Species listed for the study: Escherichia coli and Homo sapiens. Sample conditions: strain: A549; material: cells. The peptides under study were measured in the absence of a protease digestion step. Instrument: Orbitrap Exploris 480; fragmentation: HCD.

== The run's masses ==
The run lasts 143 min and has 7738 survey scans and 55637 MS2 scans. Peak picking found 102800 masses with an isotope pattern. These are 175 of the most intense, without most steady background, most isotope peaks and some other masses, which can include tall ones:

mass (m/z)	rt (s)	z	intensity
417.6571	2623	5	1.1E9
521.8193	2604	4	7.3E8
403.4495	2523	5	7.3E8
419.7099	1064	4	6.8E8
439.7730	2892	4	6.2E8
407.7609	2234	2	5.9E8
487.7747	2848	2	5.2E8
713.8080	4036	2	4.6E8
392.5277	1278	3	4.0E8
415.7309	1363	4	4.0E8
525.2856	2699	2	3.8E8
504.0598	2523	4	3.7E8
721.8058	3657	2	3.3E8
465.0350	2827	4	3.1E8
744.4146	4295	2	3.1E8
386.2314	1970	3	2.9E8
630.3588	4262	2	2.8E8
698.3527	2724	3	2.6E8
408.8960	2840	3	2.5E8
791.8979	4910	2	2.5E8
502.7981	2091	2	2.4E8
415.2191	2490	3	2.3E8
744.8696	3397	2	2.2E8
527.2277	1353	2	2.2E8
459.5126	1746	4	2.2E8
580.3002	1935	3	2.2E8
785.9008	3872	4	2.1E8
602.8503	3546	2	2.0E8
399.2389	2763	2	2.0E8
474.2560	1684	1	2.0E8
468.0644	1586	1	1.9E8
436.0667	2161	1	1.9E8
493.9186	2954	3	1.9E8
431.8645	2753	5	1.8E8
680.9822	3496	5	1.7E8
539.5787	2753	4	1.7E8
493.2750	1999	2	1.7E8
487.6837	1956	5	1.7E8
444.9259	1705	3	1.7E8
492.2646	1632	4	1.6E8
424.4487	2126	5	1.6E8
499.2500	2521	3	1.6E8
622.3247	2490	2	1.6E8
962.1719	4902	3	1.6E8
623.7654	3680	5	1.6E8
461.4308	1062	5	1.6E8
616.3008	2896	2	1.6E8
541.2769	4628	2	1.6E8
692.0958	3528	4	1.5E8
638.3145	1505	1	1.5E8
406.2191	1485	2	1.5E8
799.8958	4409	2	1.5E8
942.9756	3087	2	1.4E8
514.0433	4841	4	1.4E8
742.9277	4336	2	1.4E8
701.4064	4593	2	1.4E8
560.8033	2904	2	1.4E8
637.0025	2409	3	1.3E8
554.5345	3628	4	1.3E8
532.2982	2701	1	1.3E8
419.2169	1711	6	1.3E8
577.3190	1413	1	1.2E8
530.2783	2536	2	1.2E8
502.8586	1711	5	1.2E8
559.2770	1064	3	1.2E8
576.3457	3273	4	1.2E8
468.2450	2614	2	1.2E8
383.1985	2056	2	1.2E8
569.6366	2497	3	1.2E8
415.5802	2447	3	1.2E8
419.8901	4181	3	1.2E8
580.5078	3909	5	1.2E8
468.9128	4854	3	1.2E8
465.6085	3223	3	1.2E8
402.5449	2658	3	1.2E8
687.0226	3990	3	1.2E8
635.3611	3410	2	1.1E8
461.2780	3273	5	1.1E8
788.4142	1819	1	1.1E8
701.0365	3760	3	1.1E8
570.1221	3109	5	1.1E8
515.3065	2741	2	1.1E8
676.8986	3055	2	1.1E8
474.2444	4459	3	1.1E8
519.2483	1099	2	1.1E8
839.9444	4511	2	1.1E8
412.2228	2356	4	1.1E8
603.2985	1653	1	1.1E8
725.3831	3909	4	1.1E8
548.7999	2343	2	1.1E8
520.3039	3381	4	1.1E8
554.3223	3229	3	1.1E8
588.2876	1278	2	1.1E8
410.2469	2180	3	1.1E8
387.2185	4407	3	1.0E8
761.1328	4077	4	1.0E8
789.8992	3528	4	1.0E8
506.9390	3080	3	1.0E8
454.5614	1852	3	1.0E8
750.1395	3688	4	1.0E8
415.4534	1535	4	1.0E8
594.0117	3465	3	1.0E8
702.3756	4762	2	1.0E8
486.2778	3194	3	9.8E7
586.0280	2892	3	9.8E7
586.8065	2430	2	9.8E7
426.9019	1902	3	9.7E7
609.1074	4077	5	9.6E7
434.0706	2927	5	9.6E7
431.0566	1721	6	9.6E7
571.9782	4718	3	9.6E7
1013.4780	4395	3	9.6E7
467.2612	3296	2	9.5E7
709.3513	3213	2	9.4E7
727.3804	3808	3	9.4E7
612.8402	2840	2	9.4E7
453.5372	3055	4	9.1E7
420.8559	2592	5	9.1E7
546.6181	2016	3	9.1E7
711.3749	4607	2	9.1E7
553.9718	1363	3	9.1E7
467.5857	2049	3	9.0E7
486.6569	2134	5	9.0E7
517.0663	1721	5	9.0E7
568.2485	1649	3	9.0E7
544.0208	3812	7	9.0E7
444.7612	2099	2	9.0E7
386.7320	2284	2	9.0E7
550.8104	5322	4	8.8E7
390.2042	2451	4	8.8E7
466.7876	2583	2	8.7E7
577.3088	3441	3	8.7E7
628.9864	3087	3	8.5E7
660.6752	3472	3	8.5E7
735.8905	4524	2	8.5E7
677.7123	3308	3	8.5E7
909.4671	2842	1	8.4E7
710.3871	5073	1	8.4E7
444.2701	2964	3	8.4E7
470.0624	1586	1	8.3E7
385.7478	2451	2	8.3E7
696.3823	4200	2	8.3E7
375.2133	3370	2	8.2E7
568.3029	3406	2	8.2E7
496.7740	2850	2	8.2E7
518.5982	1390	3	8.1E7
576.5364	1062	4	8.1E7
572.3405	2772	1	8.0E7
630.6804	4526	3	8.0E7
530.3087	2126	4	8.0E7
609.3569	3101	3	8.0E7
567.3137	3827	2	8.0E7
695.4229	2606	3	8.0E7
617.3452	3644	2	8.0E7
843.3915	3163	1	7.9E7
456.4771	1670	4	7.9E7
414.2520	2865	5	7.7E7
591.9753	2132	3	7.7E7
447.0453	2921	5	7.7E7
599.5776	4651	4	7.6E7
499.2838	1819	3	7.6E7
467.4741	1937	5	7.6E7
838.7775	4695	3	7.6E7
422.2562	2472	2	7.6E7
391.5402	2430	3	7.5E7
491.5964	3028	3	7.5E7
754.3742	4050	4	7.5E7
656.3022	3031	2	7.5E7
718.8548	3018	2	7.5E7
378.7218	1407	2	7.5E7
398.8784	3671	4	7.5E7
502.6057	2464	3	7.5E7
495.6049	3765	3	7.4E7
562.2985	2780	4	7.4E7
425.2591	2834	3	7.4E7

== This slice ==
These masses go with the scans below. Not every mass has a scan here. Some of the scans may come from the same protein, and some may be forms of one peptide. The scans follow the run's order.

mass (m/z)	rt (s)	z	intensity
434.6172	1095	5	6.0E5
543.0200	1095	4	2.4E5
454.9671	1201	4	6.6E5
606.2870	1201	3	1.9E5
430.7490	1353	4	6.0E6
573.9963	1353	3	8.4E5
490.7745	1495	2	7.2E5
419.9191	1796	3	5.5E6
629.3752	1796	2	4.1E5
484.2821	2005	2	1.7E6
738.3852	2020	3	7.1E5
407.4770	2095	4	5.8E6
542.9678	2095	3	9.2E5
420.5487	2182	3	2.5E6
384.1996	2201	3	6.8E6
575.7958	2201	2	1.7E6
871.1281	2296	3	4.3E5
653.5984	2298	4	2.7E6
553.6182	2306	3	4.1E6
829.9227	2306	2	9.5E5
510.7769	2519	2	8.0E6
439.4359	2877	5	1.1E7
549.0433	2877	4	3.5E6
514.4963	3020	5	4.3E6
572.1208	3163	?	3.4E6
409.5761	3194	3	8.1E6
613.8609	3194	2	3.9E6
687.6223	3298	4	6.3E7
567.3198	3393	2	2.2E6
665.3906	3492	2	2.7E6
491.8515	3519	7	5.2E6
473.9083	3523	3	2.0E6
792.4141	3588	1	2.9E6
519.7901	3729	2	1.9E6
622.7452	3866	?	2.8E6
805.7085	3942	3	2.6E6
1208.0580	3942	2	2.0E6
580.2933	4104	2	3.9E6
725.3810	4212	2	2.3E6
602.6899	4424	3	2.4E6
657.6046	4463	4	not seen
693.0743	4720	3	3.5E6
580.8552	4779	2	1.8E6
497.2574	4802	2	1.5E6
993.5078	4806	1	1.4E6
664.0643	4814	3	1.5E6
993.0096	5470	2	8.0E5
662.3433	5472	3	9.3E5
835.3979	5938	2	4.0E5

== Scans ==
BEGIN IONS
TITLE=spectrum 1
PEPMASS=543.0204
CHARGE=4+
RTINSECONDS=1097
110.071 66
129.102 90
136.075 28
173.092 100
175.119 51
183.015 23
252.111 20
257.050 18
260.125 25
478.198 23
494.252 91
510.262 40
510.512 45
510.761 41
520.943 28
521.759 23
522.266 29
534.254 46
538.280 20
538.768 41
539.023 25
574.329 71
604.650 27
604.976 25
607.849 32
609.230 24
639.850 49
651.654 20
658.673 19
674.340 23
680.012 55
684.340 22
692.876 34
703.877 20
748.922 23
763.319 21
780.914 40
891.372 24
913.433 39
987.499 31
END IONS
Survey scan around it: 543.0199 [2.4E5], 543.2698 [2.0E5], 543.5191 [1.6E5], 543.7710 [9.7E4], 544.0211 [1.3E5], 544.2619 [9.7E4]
Putative peptide: MPEHNPGQMGGTM(+15.99)RLGKRR
Estimated confidence: 90%
Marked peaks:
- 574.329: y(10)(2+)
- 110.071: imm H
- 680.012: y(18)(3+)
- 175.119: y(1)
- 639.850: y(11)(2+)
- 510.512: y(18)(4+) iso1
- 538.768: parent-NH3(4+)
- 510.761: y(18)(4+) iso2
- 510.262: y(18)(4+)
- 780.914: y(14)(2+)
- 607.849: y(11)-CH4SO(2+)
- 520.943: y(14)(3+)
- 604.650: y(16)(3+)
- 539.023: parent-NH3(4+) iso1
- 891.372: b(8)
- 763.319: b(7)
- 703.877: y(12)(2+)

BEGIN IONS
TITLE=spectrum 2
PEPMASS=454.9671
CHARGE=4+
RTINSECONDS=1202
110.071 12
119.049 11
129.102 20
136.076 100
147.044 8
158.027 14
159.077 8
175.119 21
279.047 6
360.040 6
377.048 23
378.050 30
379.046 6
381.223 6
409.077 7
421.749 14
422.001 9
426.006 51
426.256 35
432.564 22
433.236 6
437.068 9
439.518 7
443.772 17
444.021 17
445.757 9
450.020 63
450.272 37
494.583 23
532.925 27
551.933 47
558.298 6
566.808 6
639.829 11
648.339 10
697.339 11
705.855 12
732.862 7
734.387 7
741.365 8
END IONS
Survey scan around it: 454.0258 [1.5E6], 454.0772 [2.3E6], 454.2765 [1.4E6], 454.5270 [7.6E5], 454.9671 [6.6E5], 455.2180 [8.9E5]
Putative peptide: YGDADYLEERHRHR
Estimated confidence: 99%
Marked peaks:
- 136.076: imm Y
- 551.933: y(13)(3+)
- 450.272: y(3)-H2O
- 532.925: y(12)(3+)
- 494.583: y(11)(3+)
- 432.564: y(9)(3+)
- 175.119: y(1)
- 110.071: imm H
- 705.855: y(10)(2+)
- 697.339: y(10)-NH3(2+)
- 639.829: y(9)-NH3(2+)
- 648.339: y(9)(2+)
- 741.365: y(11)(2+)
- 732.862: y(11)-NH3(2+)
- 566.808: y(8)(2+)
- 381.223: y(5)(2+)
- 558.298: y(8)-NH3(2+)

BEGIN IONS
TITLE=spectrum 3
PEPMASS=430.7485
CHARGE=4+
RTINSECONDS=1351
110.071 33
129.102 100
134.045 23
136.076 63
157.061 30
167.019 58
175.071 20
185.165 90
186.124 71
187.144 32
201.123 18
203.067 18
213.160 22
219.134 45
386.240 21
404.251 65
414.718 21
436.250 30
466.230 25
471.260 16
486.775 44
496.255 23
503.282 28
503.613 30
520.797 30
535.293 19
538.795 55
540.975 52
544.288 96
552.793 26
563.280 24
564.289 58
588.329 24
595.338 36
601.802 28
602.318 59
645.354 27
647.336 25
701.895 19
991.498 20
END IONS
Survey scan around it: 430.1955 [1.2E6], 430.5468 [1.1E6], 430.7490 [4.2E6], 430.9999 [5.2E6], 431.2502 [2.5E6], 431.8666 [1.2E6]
Putative peptide: VINKERKGDYLGKTV
Estimated confidence: 90%
Marked peaks:
- 185.165: a(2)
- 404.251: y(4)
- 136.076: imm Y
- 540.975: y(14)(3+)
- 219.134: y(2)
- 503.613: y(13)(3+) iso1
- 520.797: b(9)(2+)
- 503.282: y(13)(3+)
- 213.160: b(2)
- 386.240: y(4)-H2O
- 201.123: y(2)-H2O

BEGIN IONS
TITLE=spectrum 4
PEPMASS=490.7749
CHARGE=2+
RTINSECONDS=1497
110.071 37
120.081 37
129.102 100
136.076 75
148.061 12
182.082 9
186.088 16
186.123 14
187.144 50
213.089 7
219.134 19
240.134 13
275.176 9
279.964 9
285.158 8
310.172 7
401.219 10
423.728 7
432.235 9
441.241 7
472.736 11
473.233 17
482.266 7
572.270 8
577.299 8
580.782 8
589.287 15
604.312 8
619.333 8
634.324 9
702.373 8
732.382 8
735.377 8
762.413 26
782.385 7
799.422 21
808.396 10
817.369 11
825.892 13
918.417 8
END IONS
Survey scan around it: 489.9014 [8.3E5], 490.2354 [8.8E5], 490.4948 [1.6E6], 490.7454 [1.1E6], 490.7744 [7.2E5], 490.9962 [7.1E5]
Putative peptide: KGDYLGKTV
Estimated confidence: 99%
Marked peaks:
- 136.076: imm Y
- 762.413: b(7)
- 219.134: y(2)
- 186.123: b(2)
- 634.324: b(6)
- 432.235: b(8)(2+)
- 577.299: b(5)
- 482.266: parent-NH3(2+)

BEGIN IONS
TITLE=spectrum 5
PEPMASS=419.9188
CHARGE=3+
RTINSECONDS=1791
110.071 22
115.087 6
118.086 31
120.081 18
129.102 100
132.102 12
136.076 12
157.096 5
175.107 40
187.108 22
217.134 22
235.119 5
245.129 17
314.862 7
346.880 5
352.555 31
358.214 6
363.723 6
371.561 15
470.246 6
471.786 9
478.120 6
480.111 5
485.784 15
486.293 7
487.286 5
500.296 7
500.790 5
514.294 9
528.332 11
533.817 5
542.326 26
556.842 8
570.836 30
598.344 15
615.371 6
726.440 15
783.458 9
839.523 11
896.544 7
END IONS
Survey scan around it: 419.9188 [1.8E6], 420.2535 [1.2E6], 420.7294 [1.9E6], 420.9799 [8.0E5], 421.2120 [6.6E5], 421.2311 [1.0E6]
Putative peptide: ARNQKKPFLGV
Estimated confidence: 99%
Marked peaks:
- 175.107: y(2)
- 118.086: y(1)
- 570.836: b(10)(2+)
- 542.326: b(9)(2+)
- 120.081: imm F
- 598.344: b(5)
- 485.784: b(8)(2+)
- 726.440: b(6)
- 358.214: PFL internal
- 470.246: b(4)
- 363.723: b(6)(2+)
- 157.096: y(2)-H2O
- 533.817: b(9)-NH3(2+)

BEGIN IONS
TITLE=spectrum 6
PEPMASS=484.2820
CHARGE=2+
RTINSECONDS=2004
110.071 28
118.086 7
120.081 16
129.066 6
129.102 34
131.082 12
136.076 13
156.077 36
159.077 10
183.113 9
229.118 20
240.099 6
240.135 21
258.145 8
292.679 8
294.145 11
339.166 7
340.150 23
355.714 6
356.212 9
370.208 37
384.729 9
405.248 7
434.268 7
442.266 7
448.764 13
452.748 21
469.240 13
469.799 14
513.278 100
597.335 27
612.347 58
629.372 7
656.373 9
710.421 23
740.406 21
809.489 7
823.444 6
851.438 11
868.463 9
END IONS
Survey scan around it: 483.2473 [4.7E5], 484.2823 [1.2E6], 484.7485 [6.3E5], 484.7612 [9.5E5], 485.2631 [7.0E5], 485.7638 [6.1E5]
Putative peptide: ASVIKALEH
Estimated confidence: 99%
Marked peaks:
- 156.077: y(1)
- 110.071: imm H
- 597.335: y(5)
- 710.421: y(6)
- 240.135: b(3)-H2O
- 469.240: y(4)
- 448.764: y(8)(2+)
- 131.082: a(2)
- 159.077: b(2)
- 258.145: b(3)
- 809.489: y(7)
- 405.248: y(7)(2+)
- 442.266: KALE internal
- 355.714: y(6)(2+)

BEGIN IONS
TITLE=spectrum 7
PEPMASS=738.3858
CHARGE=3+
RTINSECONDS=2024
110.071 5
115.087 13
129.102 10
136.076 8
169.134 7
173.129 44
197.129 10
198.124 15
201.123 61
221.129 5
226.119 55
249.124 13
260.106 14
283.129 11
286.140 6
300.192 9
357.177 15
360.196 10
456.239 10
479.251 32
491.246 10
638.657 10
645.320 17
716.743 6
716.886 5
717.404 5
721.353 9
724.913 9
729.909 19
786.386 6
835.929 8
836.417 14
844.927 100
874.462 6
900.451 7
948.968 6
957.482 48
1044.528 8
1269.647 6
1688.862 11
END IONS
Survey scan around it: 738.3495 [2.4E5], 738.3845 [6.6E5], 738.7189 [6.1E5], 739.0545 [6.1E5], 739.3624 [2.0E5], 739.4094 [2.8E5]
Putative peptide: SLVPQPSSTGEQKTKPTQNSV
Estimated confidence: 90%
Marked peaks:
- 844.927: y(16)(2+)
- 201.123: b(2)
- 226.119: PQ internal
- 957.482: y(18)(2+)
- 173.129: a(2)
- 645.320: y(6)
- 198.124: PQ-CO internal
- 836.417: y(16)-NH3(2+)
- 197.129: VP internal
- 638.657: y(18)(3+)
- 300.192: b(3)
- 835.929: y(16)-H2O(2+)
- 169.134: VP-CO internal
- 948.968: y(18)-NH3(2+)
- 874.462: y(8)

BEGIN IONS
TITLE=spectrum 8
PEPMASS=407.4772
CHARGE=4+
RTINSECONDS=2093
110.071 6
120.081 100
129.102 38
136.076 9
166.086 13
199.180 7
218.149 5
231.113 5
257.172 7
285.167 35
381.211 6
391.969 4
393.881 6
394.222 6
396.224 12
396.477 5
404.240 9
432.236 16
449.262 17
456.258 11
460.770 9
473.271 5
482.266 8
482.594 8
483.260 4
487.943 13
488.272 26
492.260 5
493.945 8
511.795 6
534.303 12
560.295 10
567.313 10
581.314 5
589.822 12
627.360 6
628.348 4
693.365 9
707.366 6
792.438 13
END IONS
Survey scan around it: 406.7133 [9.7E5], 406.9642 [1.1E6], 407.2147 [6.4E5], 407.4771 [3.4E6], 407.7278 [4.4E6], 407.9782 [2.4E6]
Putative peptide: RQFQFKVKRENF
Estimated confidence: 99%
Marked peaks:
- 120.081: imm F
- 285.167: b(2)
- 432.236: b(3)
- 487.943: b(11)(3+)
- 166.086: y(1)
- 792.438: y(6)
- 589.822: y(9)-NH3(2+)
- 534.303: y(8)(2+)
- 560.295: b(4)
- 460.770: y(7)(2+)
- 693.365: y(5)
- 404.240: a(3)
- 257.172: a(2)
- 707.366: b(5)

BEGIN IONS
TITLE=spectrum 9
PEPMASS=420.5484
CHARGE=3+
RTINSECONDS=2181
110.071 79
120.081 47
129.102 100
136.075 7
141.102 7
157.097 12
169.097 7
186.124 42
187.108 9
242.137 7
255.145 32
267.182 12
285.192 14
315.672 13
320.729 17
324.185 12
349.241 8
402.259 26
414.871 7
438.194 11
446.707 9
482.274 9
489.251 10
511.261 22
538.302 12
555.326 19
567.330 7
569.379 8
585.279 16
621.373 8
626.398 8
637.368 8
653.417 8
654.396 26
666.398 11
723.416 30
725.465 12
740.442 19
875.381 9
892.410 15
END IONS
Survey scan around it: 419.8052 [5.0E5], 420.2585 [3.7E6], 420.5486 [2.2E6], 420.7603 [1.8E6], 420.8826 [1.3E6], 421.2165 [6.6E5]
Putative peptide: KRENFCNIHV
Estimated confidence: 90%
Marked peaks:
- 110.071: imm H
- 120.081: imm F
- 255.145: y(2)
- 511.261: b(4)-NH3
- 585.279: y(5)
- 892.410: b(7)
- 438.194: b(7)-NH3(2+)
- 875.381: b(7)-NH3
- 482.274: y(4)
- 446.707: b(7)(2+)
- 414.871: parent-NH3(3+)

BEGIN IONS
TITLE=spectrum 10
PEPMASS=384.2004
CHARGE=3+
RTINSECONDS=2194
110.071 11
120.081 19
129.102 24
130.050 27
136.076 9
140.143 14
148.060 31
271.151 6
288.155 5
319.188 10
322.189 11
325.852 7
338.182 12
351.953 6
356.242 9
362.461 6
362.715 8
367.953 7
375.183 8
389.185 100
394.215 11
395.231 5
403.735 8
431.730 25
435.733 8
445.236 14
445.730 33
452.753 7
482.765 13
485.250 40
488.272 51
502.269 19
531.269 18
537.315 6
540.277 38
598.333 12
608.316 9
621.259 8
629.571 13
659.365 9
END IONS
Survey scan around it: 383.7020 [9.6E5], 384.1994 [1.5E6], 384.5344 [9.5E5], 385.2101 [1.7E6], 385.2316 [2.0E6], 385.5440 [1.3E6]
Putative peptide: ADRYDRLLE
Estimated confidence: 99%
Marked peaks:
- 389.185: b(6)(2+)
- 540.277: y(8)(2+)
- 445.730: b(7)(2+)
- 148.060: y(1)
- 130.050: y(1)-H2O
- 502.269: b(8)(2+)
- 531.269: y(8)-H2O(2+)
- 482.765: y(7)(2+)
- 136.076: imm Y
- 621.259: b(5)

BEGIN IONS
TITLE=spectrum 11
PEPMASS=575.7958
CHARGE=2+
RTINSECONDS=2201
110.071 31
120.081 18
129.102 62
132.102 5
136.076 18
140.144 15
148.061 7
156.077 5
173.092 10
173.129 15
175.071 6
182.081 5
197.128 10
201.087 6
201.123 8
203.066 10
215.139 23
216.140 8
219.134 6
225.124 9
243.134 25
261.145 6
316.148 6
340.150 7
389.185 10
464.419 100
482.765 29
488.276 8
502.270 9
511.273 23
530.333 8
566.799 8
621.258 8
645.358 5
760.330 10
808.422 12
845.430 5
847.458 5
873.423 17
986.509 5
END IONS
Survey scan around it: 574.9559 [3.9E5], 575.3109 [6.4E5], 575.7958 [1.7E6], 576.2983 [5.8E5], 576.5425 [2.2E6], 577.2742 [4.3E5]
The same neutral mass as scan 10, in a different charge state and at about the same time. Shared peaks include that scan's b(5), b(6)(2+), b(8)(2+), y(1) and y(7)(2+).
Putative peptide: ADRYDRLLE
Estimated confidence: 99%
Marked peaks:
- 482.765: y(7)(2+)
- 243.134: y(2)-H2O
- 136.076: imm Y
- 873.423: b(7)-NH3
- 808.422: y(6)
- 389.185: b(6)(2+)
- 502.270: b(8)(2+)
- 530.333: y(4)
- 621.258: b(5)
- 148.061: y(1)
- 261.145: y(2)
- 986.509: b(8)-NH3
- 645.358: y(5)

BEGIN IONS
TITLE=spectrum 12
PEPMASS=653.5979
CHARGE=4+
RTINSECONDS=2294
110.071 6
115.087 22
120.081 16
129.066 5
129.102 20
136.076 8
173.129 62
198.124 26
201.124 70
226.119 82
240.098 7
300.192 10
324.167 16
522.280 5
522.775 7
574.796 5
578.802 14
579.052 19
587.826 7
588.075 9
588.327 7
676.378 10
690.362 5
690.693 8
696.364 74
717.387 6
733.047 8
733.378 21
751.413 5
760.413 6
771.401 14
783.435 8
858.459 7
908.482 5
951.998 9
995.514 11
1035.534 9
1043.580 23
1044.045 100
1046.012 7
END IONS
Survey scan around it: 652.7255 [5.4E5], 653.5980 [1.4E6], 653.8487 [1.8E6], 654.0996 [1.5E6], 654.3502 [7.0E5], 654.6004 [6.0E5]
Against scan 7, this peptide measures about 398.23 Da heavier. The peaks in common include that scan's b(2) and b(3). Shifted by that mass, divided by the ion's charge: that scan's y(16)(2+) to 1044.045 (y(19)(2+) here), y(18)(3+) to 771.401 (y(21)(3+) here).
Putative peptide: SLVPQPSSTGEQKTKPTQNSVREL
Estimated confidence: 90%
Marked peaks:
- 1044.045: y(19)(2+)
- 226.119: PQ internal
- 696.364: y(19)(3+)
- 201.124: b(2)
- 173.129: a(2)
- 198.124: PQ-CO internal
- 579.052: y(21)(4+) iso1
- 771.401: y(21)(3+)
- 578.802: y(21)(4+)
- 995.514: y(18)(2+)
- 300.192: b(3)
- 1035.534: y(19)-NH3(2+)
- 951.998: y(17)(2+)
- 717.387: y(6)
- 522.280: y(9)(2+)
- 908.482: y(16)(2+)

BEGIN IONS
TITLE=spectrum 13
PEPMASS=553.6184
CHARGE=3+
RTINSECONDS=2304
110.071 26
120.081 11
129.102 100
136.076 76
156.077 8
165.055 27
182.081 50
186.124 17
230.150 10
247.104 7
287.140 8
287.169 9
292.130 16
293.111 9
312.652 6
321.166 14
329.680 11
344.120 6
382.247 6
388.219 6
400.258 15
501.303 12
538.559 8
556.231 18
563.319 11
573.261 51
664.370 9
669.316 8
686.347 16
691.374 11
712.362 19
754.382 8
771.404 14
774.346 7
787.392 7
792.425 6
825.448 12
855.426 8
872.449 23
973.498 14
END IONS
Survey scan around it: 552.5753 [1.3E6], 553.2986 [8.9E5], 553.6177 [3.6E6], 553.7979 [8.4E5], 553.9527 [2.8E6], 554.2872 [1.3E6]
Putative peptide: TKDNNLTTGKIYQY
Estimated confidence: 90%
Marked peaks:
- 136.076: imm Y
- 573.261: b(5)
- 182.081: y(1)
- 872.449: y(7)
- 556.231: b(5)-NH3
- 186.124: GK internal
- 292.130: y(2)-H2O
- 686.347: b(6)
- 400.258: TGKI internal
- 771.404: y(6)
- 973.498: y(8)
- 230.150: b(2)
- 293.111: y(2)-NH3
- 754.382: y(6)-NH3
- 855.426: y(7)-NH3
- 669.316: b(6)-NH3
- 787.392: b(7)
- 388.219: TTGK internal
- 344.120: DNN internal

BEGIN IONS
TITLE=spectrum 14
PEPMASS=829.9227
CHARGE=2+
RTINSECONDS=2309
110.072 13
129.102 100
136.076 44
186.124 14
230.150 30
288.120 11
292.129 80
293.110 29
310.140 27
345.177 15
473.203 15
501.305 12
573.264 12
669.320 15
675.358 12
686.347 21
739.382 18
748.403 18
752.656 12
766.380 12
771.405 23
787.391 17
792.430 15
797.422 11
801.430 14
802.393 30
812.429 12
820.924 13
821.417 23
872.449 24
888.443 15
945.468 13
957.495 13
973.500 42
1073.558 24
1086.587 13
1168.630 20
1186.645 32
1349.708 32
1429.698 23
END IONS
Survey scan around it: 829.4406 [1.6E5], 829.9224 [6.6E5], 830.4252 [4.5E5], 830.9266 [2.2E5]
The same neutral mass as scan 13, at another charge and at about the same time. Shared peaks include scan 13's b(2), b(5), b(6), b(7), y(6), y(7) and y(8).
Putative peptide: TKDNNLTTGKIYQY
Estimated confidence: 99%
Marked peaks:
- 292.129: y(2)-H2O
- 136.076: imm Y
- 973.500: y(8)
- 1349.708: b(12)
- 1186.645: b(11)
- 230.150: b(2)
- 293.110: y(2)-NH3
- 310.140: y(2)
- 1073.558: b(10)
- 872.449: y(7)
- 1429.698: y(12)
- 771.405: y(6)
- 821.417: parent-NH3(2+)
- 686.347: b(6)
- 1168.630: b(11)-H2O
- 739.382: b(13)(2+)
- 787.391: b(7)
- 345.177: b(3)
- 473.203: y(3)
- 669.320: b(6)-NH3
- 888.443: b(8)
- 186.124: GK internal
- 820.924: parent-H2O(2+)
- 1086.587: y(9)
- 945.468: b(9)
- 573.264: b(5)
- 675.358: b(12)(2+)

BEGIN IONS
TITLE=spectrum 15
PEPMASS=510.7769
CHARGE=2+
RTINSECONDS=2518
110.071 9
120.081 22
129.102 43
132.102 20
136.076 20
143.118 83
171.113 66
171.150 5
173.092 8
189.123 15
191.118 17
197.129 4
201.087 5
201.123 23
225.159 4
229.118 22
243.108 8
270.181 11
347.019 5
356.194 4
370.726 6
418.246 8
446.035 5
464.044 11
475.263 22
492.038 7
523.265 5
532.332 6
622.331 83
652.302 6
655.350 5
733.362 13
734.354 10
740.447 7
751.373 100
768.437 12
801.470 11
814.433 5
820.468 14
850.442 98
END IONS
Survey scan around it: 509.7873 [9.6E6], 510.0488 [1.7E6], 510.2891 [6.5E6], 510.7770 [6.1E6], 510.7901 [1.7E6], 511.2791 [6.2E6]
Putative peptide: AVVEFSRNV
Estimated confidence: 99%
Marked peaks:
- 751.373: y(6)
- 850.442: y(7)
- 622.331: y(5)
- 143.118: a(2)
- 171.113: b(2)
- 201.123: VE-CO internal
- 120.081: imm F
- 229.118: VE internal
- 475.263: y(4)
- 733.362: y(6)-H2O
- 270.181: b(3)
- 734.354: y(6)-NH3

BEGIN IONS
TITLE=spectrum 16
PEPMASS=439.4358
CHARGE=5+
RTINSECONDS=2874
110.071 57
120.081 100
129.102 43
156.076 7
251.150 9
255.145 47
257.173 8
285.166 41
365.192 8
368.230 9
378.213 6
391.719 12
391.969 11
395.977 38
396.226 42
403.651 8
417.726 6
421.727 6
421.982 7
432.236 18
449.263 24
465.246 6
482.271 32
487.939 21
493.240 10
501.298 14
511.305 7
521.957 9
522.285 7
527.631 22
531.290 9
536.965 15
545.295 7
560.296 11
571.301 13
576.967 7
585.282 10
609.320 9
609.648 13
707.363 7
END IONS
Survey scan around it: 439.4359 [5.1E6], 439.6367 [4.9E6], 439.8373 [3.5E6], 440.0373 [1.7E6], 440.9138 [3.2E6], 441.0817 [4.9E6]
Relative to scan 8, the neutral mass is about 566.26 Da heavier. Shared peaks include that scan's b(2), b(3), b(4), b(5) and b(11)(3+).
Putative peptide: RQFQFKVKRENFCNIHV
Estimated confidence: 99%
Marked peaks:
- 120.081: imm F
- 110.071: imm H
- 255.145: y(2)
- 285.166: b(2)
- 482.271: y(4)
- 487.939: b(11)(3+)
- 432.236: b(3)
- 536.965: b(12)(3+)
- 571.301: b(13)(3+)
- 609.648: b(14)(3+) iso1
- 560.296: b(4)
- 585.282: y(5)
- 609.320: b(14)(3+)
- 251.150: IH internal
- 368.230: y(3)
- 365.192: NIH internal
- 257.173: a(2)
- 707.363: b(5)
- 545.295: y(13)(3+)
- 465.246: y(4)-NH3

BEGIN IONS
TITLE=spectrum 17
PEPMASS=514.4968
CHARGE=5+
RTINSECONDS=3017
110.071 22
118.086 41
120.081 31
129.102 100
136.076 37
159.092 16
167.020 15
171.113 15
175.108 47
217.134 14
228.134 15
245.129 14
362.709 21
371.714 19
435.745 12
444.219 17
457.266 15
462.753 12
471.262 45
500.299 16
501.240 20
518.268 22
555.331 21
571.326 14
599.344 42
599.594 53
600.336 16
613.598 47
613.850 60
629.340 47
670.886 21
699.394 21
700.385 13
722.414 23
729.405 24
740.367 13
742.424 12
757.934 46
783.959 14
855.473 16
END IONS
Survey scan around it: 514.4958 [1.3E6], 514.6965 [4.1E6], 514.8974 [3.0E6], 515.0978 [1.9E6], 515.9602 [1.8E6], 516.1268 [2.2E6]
Putative peptide: RGTEGKIQAIAWARNQKKPFLGV
Estimated confidence: 90%
Marked peaks:
- 629.340: b(6)
- 175.108: y(2)
- 757.934: y(13)(2+)
- 471.262: b(9)(2+)
- 118.086: y(1)
- 120.081: imm F
- 722.414: y(12)(2+)
- 362.709: b(7)-H2O(2+)
- 501.240: b(5)
- 371.714: b(7)(2+)
- 444.219: b(4)
- 159.092: imm W
- 435.745: b(8)(2+)
- 742.424: b(7)
- 462.753: b(9)-NH3(2+)

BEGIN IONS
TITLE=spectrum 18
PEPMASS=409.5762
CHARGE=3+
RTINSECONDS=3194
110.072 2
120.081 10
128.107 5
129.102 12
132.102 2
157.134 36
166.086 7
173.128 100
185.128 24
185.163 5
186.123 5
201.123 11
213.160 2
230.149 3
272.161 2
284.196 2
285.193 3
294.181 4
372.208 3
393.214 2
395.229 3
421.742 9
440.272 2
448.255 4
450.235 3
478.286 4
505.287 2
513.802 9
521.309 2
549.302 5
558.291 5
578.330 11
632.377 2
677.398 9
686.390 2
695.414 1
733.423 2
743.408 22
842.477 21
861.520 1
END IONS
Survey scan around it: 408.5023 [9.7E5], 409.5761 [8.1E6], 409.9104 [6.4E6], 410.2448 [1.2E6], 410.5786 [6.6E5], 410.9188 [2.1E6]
Putative peptide: SIALVGKYTKF
Estimated confidence: 99%
Marked peaks:
- 173.128: a(2)
- 157.134: IA-CO internal
- 185.128: IA internal
- 743.408: y(6)
- 842.477: y(7)
- 201.123: b(2)
- 120.081: imm F
- 513.802: y(9)(2+)
- 421.742: y(7)(2+)
- 166.086: y(1)
- 185.163: LV-CO internal
- 558.291: y(4)
- 186.123: GK internal
- 448.255: VGKY internal
- 294.181: y(2)
- 478.286: y(8)(2+)
- 230.149: TK internal
- 450.235: GKYT internal
- 395.229: y(3)
- 285.193: VGK internal
- 372.208: y(6)(2+)
- 686.390: y(5)
- 393.214: KYT internal
- 272.161: b(3)
- 213.160: LV internal
- 284.196: ALV internal
- 505.287: y(9)-NH3(2+)
- 521.309: KYTK internal

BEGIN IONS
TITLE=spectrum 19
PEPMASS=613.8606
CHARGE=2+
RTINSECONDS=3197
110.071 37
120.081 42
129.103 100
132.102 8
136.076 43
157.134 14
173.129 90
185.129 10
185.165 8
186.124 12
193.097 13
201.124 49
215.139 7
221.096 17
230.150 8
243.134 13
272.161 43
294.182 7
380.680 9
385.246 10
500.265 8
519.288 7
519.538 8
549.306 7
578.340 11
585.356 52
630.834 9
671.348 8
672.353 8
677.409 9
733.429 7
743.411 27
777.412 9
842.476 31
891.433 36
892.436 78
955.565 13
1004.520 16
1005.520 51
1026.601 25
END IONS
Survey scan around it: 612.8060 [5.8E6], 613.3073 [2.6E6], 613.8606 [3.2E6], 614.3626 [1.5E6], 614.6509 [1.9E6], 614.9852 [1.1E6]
The same neutral mass as scan 18, at another charge and at about the same time. The peaks in common include scan 18's b(2), b(3), y(2), y(6) and y(7).
Putative peptide: SIALVGKYTKF
Estimated confidence: 99%
Marked peaks:
- 173.129: a(2)
- 201.124: b(2)
- 272.161: b(3)
- 136.076: imm Y
- 120.081: imm F
- 842.476: y(7)
- 743.411: y(6)
- 1026.601: y(9)
- 955.565: y(8)
- 385.246: b(4)
- 294.182: y(2)

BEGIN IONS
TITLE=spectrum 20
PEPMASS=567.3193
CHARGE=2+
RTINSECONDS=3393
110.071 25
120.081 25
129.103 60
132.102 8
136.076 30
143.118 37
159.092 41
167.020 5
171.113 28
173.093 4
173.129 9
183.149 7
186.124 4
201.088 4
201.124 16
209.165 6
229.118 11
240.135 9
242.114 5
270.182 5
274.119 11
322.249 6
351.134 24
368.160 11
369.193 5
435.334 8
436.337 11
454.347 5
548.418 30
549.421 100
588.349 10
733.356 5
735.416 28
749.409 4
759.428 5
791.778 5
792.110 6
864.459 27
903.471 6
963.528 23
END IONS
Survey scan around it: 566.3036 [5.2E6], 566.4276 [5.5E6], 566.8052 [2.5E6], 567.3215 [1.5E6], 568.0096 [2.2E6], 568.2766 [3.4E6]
Relative to scan 15, this peptide measures about 113.08 Da heavier. Shared peaks include that scan's b(2) and b(3). Moved by the same mass: scan 15's y(4) to 588.349 (y(5) here), y(5) to 735.416 (y(6) here), y(6) to 864.459 (y(7) here), y(7) to 963.528 (y(8) here).
Putative peptide: AVVEFSRNVL
Estimated confidence: 99%
Marked peaks:
- 143.118: a(2)
- 735.416: y(6)
- 171.113: b(2)
- 864.459: y(7)
- 120.081: imm F
- 963.528: y(8)
- 588.349: y(5)
- 132.102: y(1)
- 903.471: b(8)
- 270.182: b(3)

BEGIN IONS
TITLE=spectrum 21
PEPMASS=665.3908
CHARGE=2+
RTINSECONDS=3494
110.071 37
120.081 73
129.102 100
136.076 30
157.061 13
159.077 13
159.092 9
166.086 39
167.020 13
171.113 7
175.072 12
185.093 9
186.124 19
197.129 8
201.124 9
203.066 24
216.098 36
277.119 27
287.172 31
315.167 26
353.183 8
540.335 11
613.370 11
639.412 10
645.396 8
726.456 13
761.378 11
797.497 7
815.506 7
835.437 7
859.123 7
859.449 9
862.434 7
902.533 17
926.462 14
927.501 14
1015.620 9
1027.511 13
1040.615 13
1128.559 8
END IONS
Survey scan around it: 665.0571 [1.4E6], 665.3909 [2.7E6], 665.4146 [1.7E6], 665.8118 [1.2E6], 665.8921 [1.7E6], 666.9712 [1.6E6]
Putative peptide: TGGVISGIGKGIIAS
Estimated confidence: 99%
Marked peaks:
- 216.098: b(3)
- 287.172: a(4)
- 315.167: b(4)
- 902.533: y(10)
- 1040.615: b(12)
- 159.077: b(2)
- 1015.620: y(11)
- 645.396: y(7)
- 815.506: y(9)
- 797.497: y(9)-H2O

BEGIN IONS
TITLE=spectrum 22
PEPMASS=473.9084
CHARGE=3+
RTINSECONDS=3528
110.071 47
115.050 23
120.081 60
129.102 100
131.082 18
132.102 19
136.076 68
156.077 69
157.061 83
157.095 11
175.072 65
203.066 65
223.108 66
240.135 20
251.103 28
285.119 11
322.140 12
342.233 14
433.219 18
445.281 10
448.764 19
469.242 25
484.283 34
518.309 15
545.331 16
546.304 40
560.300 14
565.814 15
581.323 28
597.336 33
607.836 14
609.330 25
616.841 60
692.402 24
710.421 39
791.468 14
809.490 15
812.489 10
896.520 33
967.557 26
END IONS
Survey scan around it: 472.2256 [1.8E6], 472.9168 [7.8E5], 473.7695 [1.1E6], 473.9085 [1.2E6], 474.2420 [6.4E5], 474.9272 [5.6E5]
Relative to scan 6, the neutral mass is about 452.15 Da heavier. Shared peaks include that scan's y(1), y(4), y(5), y(6), y(7) and y(8)(2+).
Putative peptide: SDSYASVIKALEH
Estimated confidence: 99%
Marked peaks:
- 156.077: y(1)
- 136.076: imm Y
- 223.108: SY-CO internal
- 175.072: a(2)
- 203.066: b(2)
- 110.071: imm H
- 710.421: y(6)
- 484.283: y(9)(2+)
- 597.336: y(5)
- 896.520: y(8)
- 251.103: SY internal
- 967.557: y(9)
- 609.330: y(11)(2+)
- 469.242: y(4)
- 448.764: y(8)(2+)
- 565.814: y(10)(2+)
- 809.490: y(7)
- 322.140: SYA internal
- 285.119: y(2)

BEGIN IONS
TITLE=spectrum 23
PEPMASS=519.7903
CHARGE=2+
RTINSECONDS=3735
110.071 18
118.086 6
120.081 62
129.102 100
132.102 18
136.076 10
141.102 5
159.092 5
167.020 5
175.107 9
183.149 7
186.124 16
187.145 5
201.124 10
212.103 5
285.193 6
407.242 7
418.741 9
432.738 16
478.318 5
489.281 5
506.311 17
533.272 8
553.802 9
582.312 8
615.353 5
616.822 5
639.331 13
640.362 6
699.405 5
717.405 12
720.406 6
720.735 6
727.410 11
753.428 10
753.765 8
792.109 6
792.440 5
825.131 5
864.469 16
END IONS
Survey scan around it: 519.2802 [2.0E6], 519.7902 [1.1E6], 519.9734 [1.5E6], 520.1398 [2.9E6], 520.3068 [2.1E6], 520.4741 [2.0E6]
Putative peptide: HGVLVPGGFGV
Estimated confidence: 99%
Marked peaks:
- 120.081: imm F
- 110.071: imm H
- 506.311: b(5)
- 432.738: b(9)(2+)
- 864.469: b(9)
- 717.405: b(8)
- 175.107: y(2)
- 533.272: y(6)
- 407.242: b(4)
- 118.086: y(1)
- 699.405: b(8)-H2O
- 212.103: PGG internal

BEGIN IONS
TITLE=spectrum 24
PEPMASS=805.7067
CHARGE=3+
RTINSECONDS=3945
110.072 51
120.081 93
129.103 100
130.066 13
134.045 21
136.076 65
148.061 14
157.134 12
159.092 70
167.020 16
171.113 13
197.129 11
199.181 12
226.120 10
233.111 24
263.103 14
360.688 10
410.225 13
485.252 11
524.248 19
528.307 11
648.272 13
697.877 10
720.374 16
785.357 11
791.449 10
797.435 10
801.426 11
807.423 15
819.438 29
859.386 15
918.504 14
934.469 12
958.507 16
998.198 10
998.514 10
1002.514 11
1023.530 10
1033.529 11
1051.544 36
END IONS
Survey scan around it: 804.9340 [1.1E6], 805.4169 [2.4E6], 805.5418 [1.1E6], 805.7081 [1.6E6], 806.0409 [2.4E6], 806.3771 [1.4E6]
Putative peptide: LGWQDANSTEFDPTTSHPVVVD
Estimated confidence: 90%
Marked peaks:
- 120.081: imm F
- 159.092: imm W
- 110.072: imm H
- 1051.544: y(10)
- 233.111: y(2)
- 134.045: y(1)
- 524.248: PTTSH internal
- 263.103: FD internal
- 171.113: b(2)
- 485.252: b(4)
- 1033.529: y(10)-H2O
- 197.129: PV internal
- 528.307: y(5)
- 785.357: b(7)

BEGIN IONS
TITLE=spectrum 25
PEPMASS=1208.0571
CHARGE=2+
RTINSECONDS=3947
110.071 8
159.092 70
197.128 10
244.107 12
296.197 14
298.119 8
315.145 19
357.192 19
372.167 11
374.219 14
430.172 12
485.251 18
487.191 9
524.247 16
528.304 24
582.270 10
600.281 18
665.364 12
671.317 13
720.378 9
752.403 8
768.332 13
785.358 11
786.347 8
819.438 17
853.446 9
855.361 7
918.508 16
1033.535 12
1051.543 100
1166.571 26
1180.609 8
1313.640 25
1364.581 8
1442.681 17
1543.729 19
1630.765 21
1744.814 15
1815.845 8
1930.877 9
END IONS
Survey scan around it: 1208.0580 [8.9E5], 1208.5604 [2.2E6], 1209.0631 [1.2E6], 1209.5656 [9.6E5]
The same neutral mass as scan 24, in a different charge state and at about the same time. Shared peaks include that scan's b(4), b(7), y(5) and y(10).
Putative peptide: LGWQDANSTEFDPTTSHPVVVD
Estimated confidence: 99%
Marked peaks:
- 1051.543: y(10)
- 159.092: imm W
- 1166.571: y(11)
- 1313.640: y(12)
- 528.304: y(5)
- 1630.765: y(15)
- 315.145: WQ internal
- 1543.729: y(14)
- 357.192: b(3)
- 600.281: b(5)
- 485.251: b(4)
- 1442.681: y(13)
- 524.247: PTTSH internal
- 1744.814: y(16)
- 296.197: PVV internal
- 768.332: b(7)-NH3
- 671.317: b(6)
- 665.364: y(6)
- 430.172: WQD internal
- 244.107: GW internal
- 1033.535: y(10)-H2O
- 785.358: b(7)
- 372.167: GWQ internal
- 582.270: b(5)-H2O
- 197.128: PV internal
- 853.446: y(8)
- 1930.877: y(18)
- 752.403: y(7)
- 110.071: imm H
- 1815.845: y(17)
- 1364.581: b(12)
- 855.361: b(8)-NH3

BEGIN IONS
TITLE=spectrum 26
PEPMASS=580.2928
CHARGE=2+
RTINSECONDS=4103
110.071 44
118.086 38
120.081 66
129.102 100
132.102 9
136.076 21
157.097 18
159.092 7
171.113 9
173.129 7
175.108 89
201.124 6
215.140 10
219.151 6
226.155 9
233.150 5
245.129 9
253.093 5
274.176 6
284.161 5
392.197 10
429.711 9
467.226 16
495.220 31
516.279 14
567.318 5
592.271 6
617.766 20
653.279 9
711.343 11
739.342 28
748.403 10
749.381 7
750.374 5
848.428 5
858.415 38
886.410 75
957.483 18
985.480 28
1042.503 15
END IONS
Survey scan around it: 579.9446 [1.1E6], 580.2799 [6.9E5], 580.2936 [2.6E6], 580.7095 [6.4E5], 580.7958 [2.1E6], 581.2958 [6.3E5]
Putative peptide: LEDHPFFVGV
Estimated confidence: 99%
Marked peaks:
- 175.108: y(2)
- 886.410: b(7)
- 120.081: imm F
- 110.071: imm H
- 858.415: a(7)
- 118.086: y(1)
- 495.220: b(4)
- 985.480: b(8)
- 739.342: b(6)
- 957.483: a(8)
- 157.097: y(2)-H2O
- 467.226: a(4)
- 1042.503: b(9)
- 711.343: a(6)
- 392.197: PFF internal
- 215.140: a(2)
- 245.129: PF internal
- 592.271: b(5)
- 274.176: y(3)
- 253.093: DH internal

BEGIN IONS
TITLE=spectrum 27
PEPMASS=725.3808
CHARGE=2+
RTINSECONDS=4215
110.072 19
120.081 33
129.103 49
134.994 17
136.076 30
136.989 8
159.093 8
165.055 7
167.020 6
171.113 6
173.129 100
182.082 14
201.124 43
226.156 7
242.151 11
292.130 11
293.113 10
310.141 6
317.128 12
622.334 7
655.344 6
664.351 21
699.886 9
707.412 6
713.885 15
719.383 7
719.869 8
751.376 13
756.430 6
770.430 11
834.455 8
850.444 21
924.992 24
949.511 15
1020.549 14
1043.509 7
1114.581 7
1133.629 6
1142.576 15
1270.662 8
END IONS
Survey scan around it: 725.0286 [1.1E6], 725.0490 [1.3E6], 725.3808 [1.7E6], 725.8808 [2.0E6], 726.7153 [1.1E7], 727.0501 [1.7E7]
Relative to scan 15, the neutral mass is about 429.21 Da heavier. The peaks in common include that scan's y(5), y(6) and y(7).
Putative peptide: GMQLAVVEFSRNV
Estimated confidence: 99%
Marked peaks:
- 120.081: imm F
- 850.444: y(7)
- 949.511: y(8)
- 1020.549: y(9)
- 751.376: y(6)
- 317.128: b(3)
- 622.334: y(5)
- 1133.629: y(10)

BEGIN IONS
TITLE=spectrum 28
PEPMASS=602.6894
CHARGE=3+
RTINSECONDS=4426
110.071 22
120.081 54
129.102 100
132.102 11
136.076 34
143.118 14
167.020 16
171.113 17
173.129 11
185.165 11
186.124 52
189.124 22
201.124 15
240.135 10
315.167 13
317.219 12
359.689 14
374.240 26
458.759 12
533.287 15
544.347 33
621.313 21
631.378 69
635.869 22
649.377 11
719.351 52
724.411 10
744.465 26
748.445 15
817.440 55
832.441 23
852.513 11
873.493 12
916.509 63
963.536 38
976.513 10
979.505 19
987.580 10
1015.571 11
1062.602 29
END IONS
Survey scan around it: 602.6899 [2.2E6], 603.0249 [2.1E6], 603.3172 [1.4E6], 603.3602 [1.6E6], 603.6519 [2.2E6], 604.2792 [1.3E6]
Putative peptide: MKYILVTGGVISGIGKGI
Estimated confidence: 99%
Marked peaks:
- 631.378: y(7)
- 963.536: b(9)
- 136.076: imm Y
- 544.347: y(6)
- 1062.602: b(10)
- 744.465: y(8)
- 374.240: y(4)
- 189.124: y(2)
- 171.113: y(2)-H2O
- 748.445: b(6)
- 315.167: VTGG internal
- 317.219: y(3)
- 132.102: y(1)
- 649.377: b(5)
Looks chimeric with: SGSELVQKFIGEGARMV [z=3] - y(5) 533.287, y(7) 719.351, y(8) 832.441, b(9) 976.513, y(9) 979.505

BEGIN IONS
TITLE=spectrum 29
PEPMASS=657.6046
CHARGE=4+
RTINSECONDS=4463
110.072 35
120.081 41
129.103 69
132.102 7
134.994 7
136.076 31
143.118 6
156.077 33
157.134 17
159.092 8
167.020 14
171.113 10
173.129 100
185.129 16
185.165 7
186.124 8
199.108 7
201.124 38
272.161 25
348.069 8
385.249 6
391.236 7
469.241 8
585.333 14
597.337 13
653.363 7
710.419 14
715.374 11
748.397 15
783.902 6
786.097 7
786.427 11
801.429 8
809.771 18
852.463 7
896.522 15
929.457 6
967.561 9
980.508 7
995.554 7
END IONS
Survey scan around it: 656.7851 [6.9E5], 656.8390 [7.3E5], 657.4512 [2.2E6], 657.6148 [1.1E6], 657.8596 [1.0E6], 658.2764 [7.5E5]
Compared with scan 22, the neutral mass is about 1207.69 Da heavier. The peaks in common include that scan's y(1), y(4), y(5), y(6), y(8) and y(9).
Putative peptide: SIALVGKYTKFSDSYASVIKALEH
Estimated confidence: 90%
Marked peaks:
- 173.129: a(2)
- 120.081: imm F
- 201.124: b(2)
- 110.072: imm H
- 156.077: y(1)
- 136.076: imm Y
- 272.161: b(3)
- 809.771: y(22)(3+)
- 157.134: IA-CO internal
- 185.129: IA internal
- 748.397: y(20)(3+)
- 896.522: y(8)
- 710.419: y(6)
- 597.337: y(5)
- 786.427: y(21)(3+) iso1
- 715.374: y(19)(3+)
- 967.561: y(9)
- 186.124: GK internal
- 469.241: y(4)
- 786.097: y(21)(3+)
- 385.249: b(4)
- 783.902: y(14)(2+)

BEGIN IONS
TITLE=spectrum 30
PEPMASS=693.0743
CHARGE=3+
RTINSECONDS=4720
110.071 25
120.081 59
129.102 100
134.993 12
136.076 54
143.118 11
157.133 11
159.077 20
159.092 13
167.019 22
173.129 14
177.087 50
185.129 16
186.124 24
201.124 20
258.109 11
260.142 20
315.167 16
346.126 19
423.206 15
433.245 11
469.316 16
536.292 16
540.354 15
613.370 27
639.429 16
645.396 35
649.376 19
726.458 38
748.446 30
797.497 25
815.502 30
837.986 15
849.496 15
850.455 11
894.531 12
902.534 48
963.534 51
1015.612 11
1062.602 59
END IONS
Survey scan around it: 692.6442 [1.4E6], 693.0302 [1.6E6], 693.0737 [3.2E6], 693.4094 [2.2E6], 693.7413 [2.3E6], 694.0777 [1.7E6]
Compared with scan 28, the neutral mass is about 271.15 Da heavier. Recurring here: scan 28's b(5), b(6), b(9) and b(10). Shifted by that mass: that scan's y(4) to 645.396 (y(7) here), y(6) to 815.502 (y(9) here), y(7) to 902.534 (y(10) here), y(8) to 1015.612 (y(11) here).
Putative peptide: MKYILVTGGVISGIGKGIIAS
Estimated confidence: 99%
Marked peaks:
- 1062.602: b(10)
- 136.076: imm Y
- 963.534: b(9)
- 177.087: y(2)
- 902.534: y(10)
- 645.396: y(7)
- 815.502: y(9)
- 748.446: b(6)
- 797.497: y(9)-H2O
- 186.124: GK internal
- 159.077: y(2)-H2O
- 201.124: VT internal
- 260.142: b(2)
- 649.376: b(5)
- 185.129: IA internal
- 536.292: b(4)
- 315.167: VTGG internal
- 423.206: b(3)
- 837.986: b(17)(2+)
- 849.496: b(7)
- 173.129: VT-CO internal
- 894.531: b(18)(2+)
- 157.133: IA-CO internal
- 1015.612: y(11)

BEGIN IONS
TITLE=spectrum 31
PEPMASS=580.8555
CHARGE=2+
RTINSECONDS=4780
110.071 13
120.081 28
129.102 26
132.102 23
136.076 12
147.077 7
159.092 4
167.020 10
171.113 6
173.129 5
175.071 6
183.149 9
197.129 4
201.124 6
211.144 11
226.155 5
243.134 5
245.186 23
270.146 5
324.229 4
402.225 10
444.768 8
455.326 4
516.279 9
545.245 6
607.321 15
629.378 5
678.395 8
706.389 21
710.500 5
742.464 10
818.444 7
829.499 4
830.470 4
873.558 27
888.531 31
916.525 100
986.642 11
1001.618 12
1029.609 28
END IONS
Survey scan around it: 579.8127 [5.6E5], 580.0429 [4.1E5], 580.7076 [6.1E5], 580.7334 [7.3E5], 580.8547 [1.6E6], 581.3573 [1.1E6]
Putative peptide: SSIYRVPLLL
Estimated confidence: 99%
Marked peaks:
- 916.525: b(8)
- 888.531: a(8)
- 1029.609: b(9)
- 873.558: y(7)
- 132.102: y(1)
- 245.186: y(2)
- 706.389: b(6)
- 607.321: b(5)
- 1001.618: a(9)
- 136.076: imm Y
- 986.642: y(8)
- 211.144: PL internal
- 402.225: b(7)(2+)
- 183.149: PL-CO internal
- 678.395: a(6)
- 147.077: a(2)
- 175.071: b(2)
- 201.124: SI internal
- 173.129: SI-CO internal
- 270.146: b(3)-H2O
- 710.500: y(6)
- 455.326: y(4)
- 324.229: PLL internal
- 197.129: VP internal

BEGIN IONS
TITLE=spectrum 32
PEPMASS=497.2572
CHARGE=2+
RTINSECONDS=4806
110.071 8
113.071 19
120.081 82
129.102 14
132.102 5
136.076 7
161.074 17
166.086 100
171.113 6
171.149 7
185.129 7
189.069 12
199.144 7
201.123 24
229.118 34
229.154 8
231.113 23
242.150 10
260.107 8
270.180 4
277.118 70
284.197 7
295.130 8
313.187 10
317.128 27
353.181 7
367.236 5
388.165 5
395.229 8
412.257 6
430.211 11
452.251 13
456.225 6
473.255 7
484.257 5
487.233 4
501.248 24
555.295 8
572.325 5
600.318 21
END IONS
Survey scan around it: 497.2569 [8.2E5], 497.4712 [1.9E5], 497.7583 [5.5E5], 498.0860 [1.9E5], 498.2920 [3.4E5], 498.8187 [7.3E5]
Relative to scan 27, the neutral mass is about 456.25 Da lighter. Recurring here: scan 27's b(3). Moved by the same mass: that scan's y(5) to 166.086 (y(1) here), y(6) to 295.130 (y(2) here).
Putative peptide: GMQLAVVEF
Estimated confidence: 98%
Marked peaks:
- 166.086: y(1)
- 120.081: imm F
- 277.118: y(2)-H2O
- 229.118: VE internal
- 317.128: b(3)
- 201.123: VE-CO internal
- 501.248: b(5)
- 600.318: b(6)
- 161.074: a(2)
- 189.069: b(2)
- 430.211: b(4)
- 313.187: QLA internal
- 242.150: QL internal
- 295.130: y(2)
- 260.107: MQ internal
- 284.197: LAV internal
- 199.144: VV internal
- 473.255: a(5)
- 171.149: VV-CO internal
- 185.129: LA internal
- 412.257: QLAV internal
- 171.113: AV internal
- 572.325: a(6)
- 270.180: AVV internal

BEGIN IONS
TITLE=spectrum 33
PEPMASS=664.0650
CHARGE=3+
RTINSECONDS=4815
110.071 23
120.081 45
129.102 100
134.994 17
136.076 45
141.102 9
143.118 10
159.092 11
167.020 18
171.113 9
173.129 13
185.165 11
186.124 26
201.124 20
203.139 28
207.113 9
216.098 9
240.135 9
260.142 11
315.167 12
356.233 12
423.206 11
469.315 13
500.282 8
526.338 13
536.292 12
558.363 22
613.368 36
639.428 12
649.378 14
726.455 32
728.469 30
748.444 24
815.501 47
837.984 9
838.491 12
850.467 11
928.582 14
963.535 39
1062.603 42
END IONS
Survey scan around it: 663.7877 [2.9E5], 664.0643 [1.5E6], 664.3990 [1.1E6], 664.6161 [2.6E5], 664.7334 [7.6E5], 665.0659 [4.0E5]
Compared with scan 30, this peptide measures about 87.03 Da lighter. Shared peaks include scan 30's b(2), b(3), b(4), b(5), b(6), b(9), b(10) and b(17)(2+). Moved by the same mass: scan 30's y(7) to 558.363 (y(6) here), y(9) to 728.469 (y(8) here), y(10) to 815.501 (y(9) here), y(11) to 928.582 (y(10) here).
Putative peptide: MKYILVTGGVISGIGKGIIA
Estimated confidence: 99%
Marked peaks:
- 815.501: y(9)
- 136.076: imm Y
- 1062.603: b(10)
- 963.535: b(9)
- 613.368: y(14)-NH3(2+)
- 728.469: y(8)
- 203.139: y(2)
- 186.124: GK internal
- 748.444: b(6)
- 558.363: y(6)
- 201.124: VT internal
- 928.582: y(10)
- 649.378: b(5)
- 173.129: VT-CO internal
- 838.491: b(17)(2+) iso1
- 315.167: VTGG internal
- 356.233: GIGK internal
- 536.292: b(4)
- 260.142: b(2)
- 423.206: b(3)
- 143.118: GI-CO internal
- 837.984: b(17)(2+)
- 216.098: TGG internal
- 171.113: GI internal

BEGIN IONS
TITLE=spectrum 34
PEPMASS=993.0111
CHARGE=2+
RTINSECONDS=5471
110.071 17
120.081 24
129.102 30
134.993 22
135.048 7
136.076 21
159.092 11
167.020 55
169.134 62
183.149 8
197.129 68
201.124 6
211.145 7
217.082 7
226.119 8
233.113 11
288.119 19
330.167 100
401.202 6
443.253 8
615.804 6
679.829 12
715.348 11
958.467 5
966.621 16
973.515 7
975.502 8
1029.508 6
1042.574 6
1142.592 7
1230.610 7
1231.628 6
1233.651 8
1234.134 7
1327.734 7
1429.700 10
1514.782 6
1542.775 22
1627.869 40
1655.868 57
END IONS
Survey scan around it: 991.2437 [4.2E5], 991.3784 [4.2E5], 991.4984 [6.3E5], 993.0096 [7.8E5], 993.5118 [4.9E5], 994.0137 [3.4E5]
Putative peptide: TDAIQEWVMRQALIPVD
Estimated confidence: 99%
Marked peaks:
- 330.167: y(3)
- 1655.868: b(14)
- 1627.869: a(14)
- 1542.775: b(13)
- 288.119: b(3)
- 679.829: b(11)(2+)
- 715.348: b(12)(2+)
- 233.113: y(2)
- 159.092: imm W
- 1429.700: b(12)
- 443.253: y(4)
- 217.082: b(2)
- 1327.734: y(11)
- 1230.610: b(10)
- 1514.782: a(13)
- 615.804: b(10)(2+)
- 401.202: b(4)
- 1042.574: y(9)

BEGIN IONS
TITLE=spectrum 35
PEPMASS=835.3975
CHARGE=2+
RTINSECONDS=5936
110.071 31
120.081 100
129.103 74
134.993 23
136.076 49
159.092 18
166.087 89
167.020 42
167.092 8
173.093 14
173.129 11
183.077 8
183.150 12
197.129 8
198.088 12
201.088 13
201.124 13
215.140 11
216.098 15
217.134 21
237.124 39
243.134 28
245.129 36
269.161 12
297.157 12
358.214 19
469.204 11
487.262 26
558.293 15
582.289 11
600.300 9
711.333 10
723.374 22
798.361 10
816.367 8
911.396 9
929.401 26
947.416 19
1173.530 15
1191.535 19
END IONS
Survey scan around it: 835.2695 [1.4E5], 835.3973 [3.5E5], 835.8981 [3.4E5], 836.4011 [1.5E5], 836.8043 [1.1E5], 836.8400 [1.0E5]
Putative peptide: GGTVGDIESMPFIEAF
Estimated confidence: 90%
Marked peaks:
- 120.081: imm F
- 166.087: y(1)
- 237.124: y(2)
- 245.129: PF internal
- 243.134: IE internal
- 929.401: b(10)-H2O
- 723.374: y(6)
- 217.134: PF-CO internal
- 358.214: PFI internal
- 1191.535: b(12)
- 947.416: b(10)
- 558.293: PFIEA internal
- 1173.530: b(12)-H2O
- 216.098: b(3)
- 173.093: EA-CO internal
- 201.124: TV internal
- 201.088: EA internal
- 297.157: b(4)-H2O
- 198.088: b(3)-H2O
- 469.204: b(6)-H2O
- 173.129: TV-CO internal
- 215.140: IE-CO internal
- 582.289: b(7)-H2O
- 798.361: b(9)-H2O
- 711.333: b(8)-H2O
- 600.300: b(7)
- 183.077: EA-H2O internal
- 816.367: b(9)

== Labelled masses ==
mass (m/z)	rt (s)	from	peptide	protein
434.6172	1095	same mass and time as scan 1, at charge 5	MPEHNPGQMGGTM(+15.99)RLGKRR	CTPS1
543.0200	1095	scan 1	MPEHNPGQMGGTM(+15.99)RLGKRR	CTPS1
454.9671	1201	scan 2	YGDADYLEERHRHR	CTPS1
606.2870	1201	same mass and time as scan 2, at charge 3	YGDADYLEERHRHR	CTPS1
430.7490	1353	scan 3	VINKERKGDYLGKTV	CTPS1
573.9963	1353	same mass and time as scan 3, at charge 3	VINKERKGDYLGKTV	CTPS1
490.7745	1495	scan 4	KGDYLGKTV	CTPS1
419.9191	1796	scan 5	ARNQKKPFLGV	CTPS1
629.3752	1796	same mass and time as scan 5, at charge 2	ARNQKKPFLGV	CTPS1
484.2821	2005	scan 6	ASVIKALEH	CTPS1
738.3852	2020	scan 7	SLVPQPSSTGEQKTKPTQNSV	CTPS1
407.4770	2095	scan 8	RQFQFKVKRENF	CTPS1
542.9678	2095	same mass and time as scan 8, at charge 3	RQFQFKVKRENF	CTPS1
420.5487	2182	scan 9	KRENFCNIHV	CTPS1 (or a close relative)
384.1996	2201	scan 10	ADRYDRLLE	CTPS1
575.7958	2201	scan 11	ADRYDRLLE	CTPS1
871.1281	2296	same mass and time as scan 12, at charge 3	SLVPQPSSTGEQKTKPTQNSVREL	CTPS1
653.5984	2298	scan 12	SLVPQPSSTGEQKTKPTQNSVREL	CTPS1
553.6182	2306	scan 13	TKDNNLTTGKIYQY	CTPS1
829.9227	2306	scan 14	TKDNNLTTGKIYQY	CTPS1
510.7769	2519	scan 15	AVVEFSRNV	CTPS1
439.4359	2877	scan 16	RQFQFKVKRENFCNIHV	CTPS1
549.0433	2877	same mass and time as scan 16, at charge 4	RQFQFKVKRENFCNIHV	CTPS1
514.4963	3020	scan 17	RGTEGKIQAIAWARNQKKPFLGV	CTPS1
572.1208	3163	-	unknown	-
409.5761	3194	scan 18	SIALVGKYTKF	CTPS1
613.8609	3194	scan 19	SIALVGKYTKF	CTPS1
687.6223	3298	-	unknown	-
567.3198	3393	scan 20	AVVEFSRNVL	CTPS1
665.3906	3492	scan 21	TGGVISGIGKGIIAS	CTPS1 (or a close relative)
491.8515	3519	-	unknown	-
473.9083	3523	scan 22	SDSYASVIKALEH	CTPS1
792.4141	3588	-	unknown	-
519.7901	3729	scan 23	HGVLVPGGFGV	CTPS1
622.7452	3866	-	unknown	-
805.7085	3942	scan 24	LGWQDANSTEFDPTTSHPVVVD	CTPS1
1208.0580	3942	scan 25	LGWQDANSTEFDPTTSHPVVVD	CTPS1
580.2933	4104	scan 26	LEDHPFFVGV	CTPS1
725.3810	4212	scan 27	GMQLAVVEFSRNV	CTPS1
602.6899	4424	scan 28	MKYILVTGGVISGIGKGI	CTPS1 (or a close relative)
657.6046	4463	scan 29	SIALVGKYTKFSDSYASVIKALEH	CTPS1
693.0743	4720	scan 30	MKYILVTGGVISGIGKGIIAS	CTPS1 (or a close relative)
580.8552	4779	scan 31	SSIYRVPLLL	CTPS1
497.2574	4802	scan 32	GMQLAVVEF	CTPS1
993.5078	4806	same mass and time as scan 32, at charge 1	GMQLAVVEF	CTPS1
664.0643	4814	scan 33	MKYILVTGGVISGIGKGIIA	CTPS1 (or a close relative)
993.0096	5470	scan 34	TDAIQEWVMRQALIPVD	CTPS1
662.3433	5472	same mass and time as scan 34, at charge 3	TDAIQEWVMRQALIPVD	CTPS1
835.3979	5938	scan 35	GGTVGDIESMPFIEAF	CTPS1

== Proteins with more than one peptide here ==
- Scans 1, 2, 3, 4, 5, 6, 7, 8, 9, 10, 11, 12, 13, 14, 15, 16, 17, 18, 19, 20, 21, 22, 23, 24, 25, 26, 27, 28, 29, 30, 31, 32, 33, 34 and 35: 31 peptides of CTP synthase 1 (CTPS1, P17812). These scans cover residues 1-21, 83-111, 118-134, 148-204, 248-257, 289-297, 300-323, 365-398, 401-454, 468-481 and 514-523 of its 591 residues. 5 of the peptides could also come from a close relative.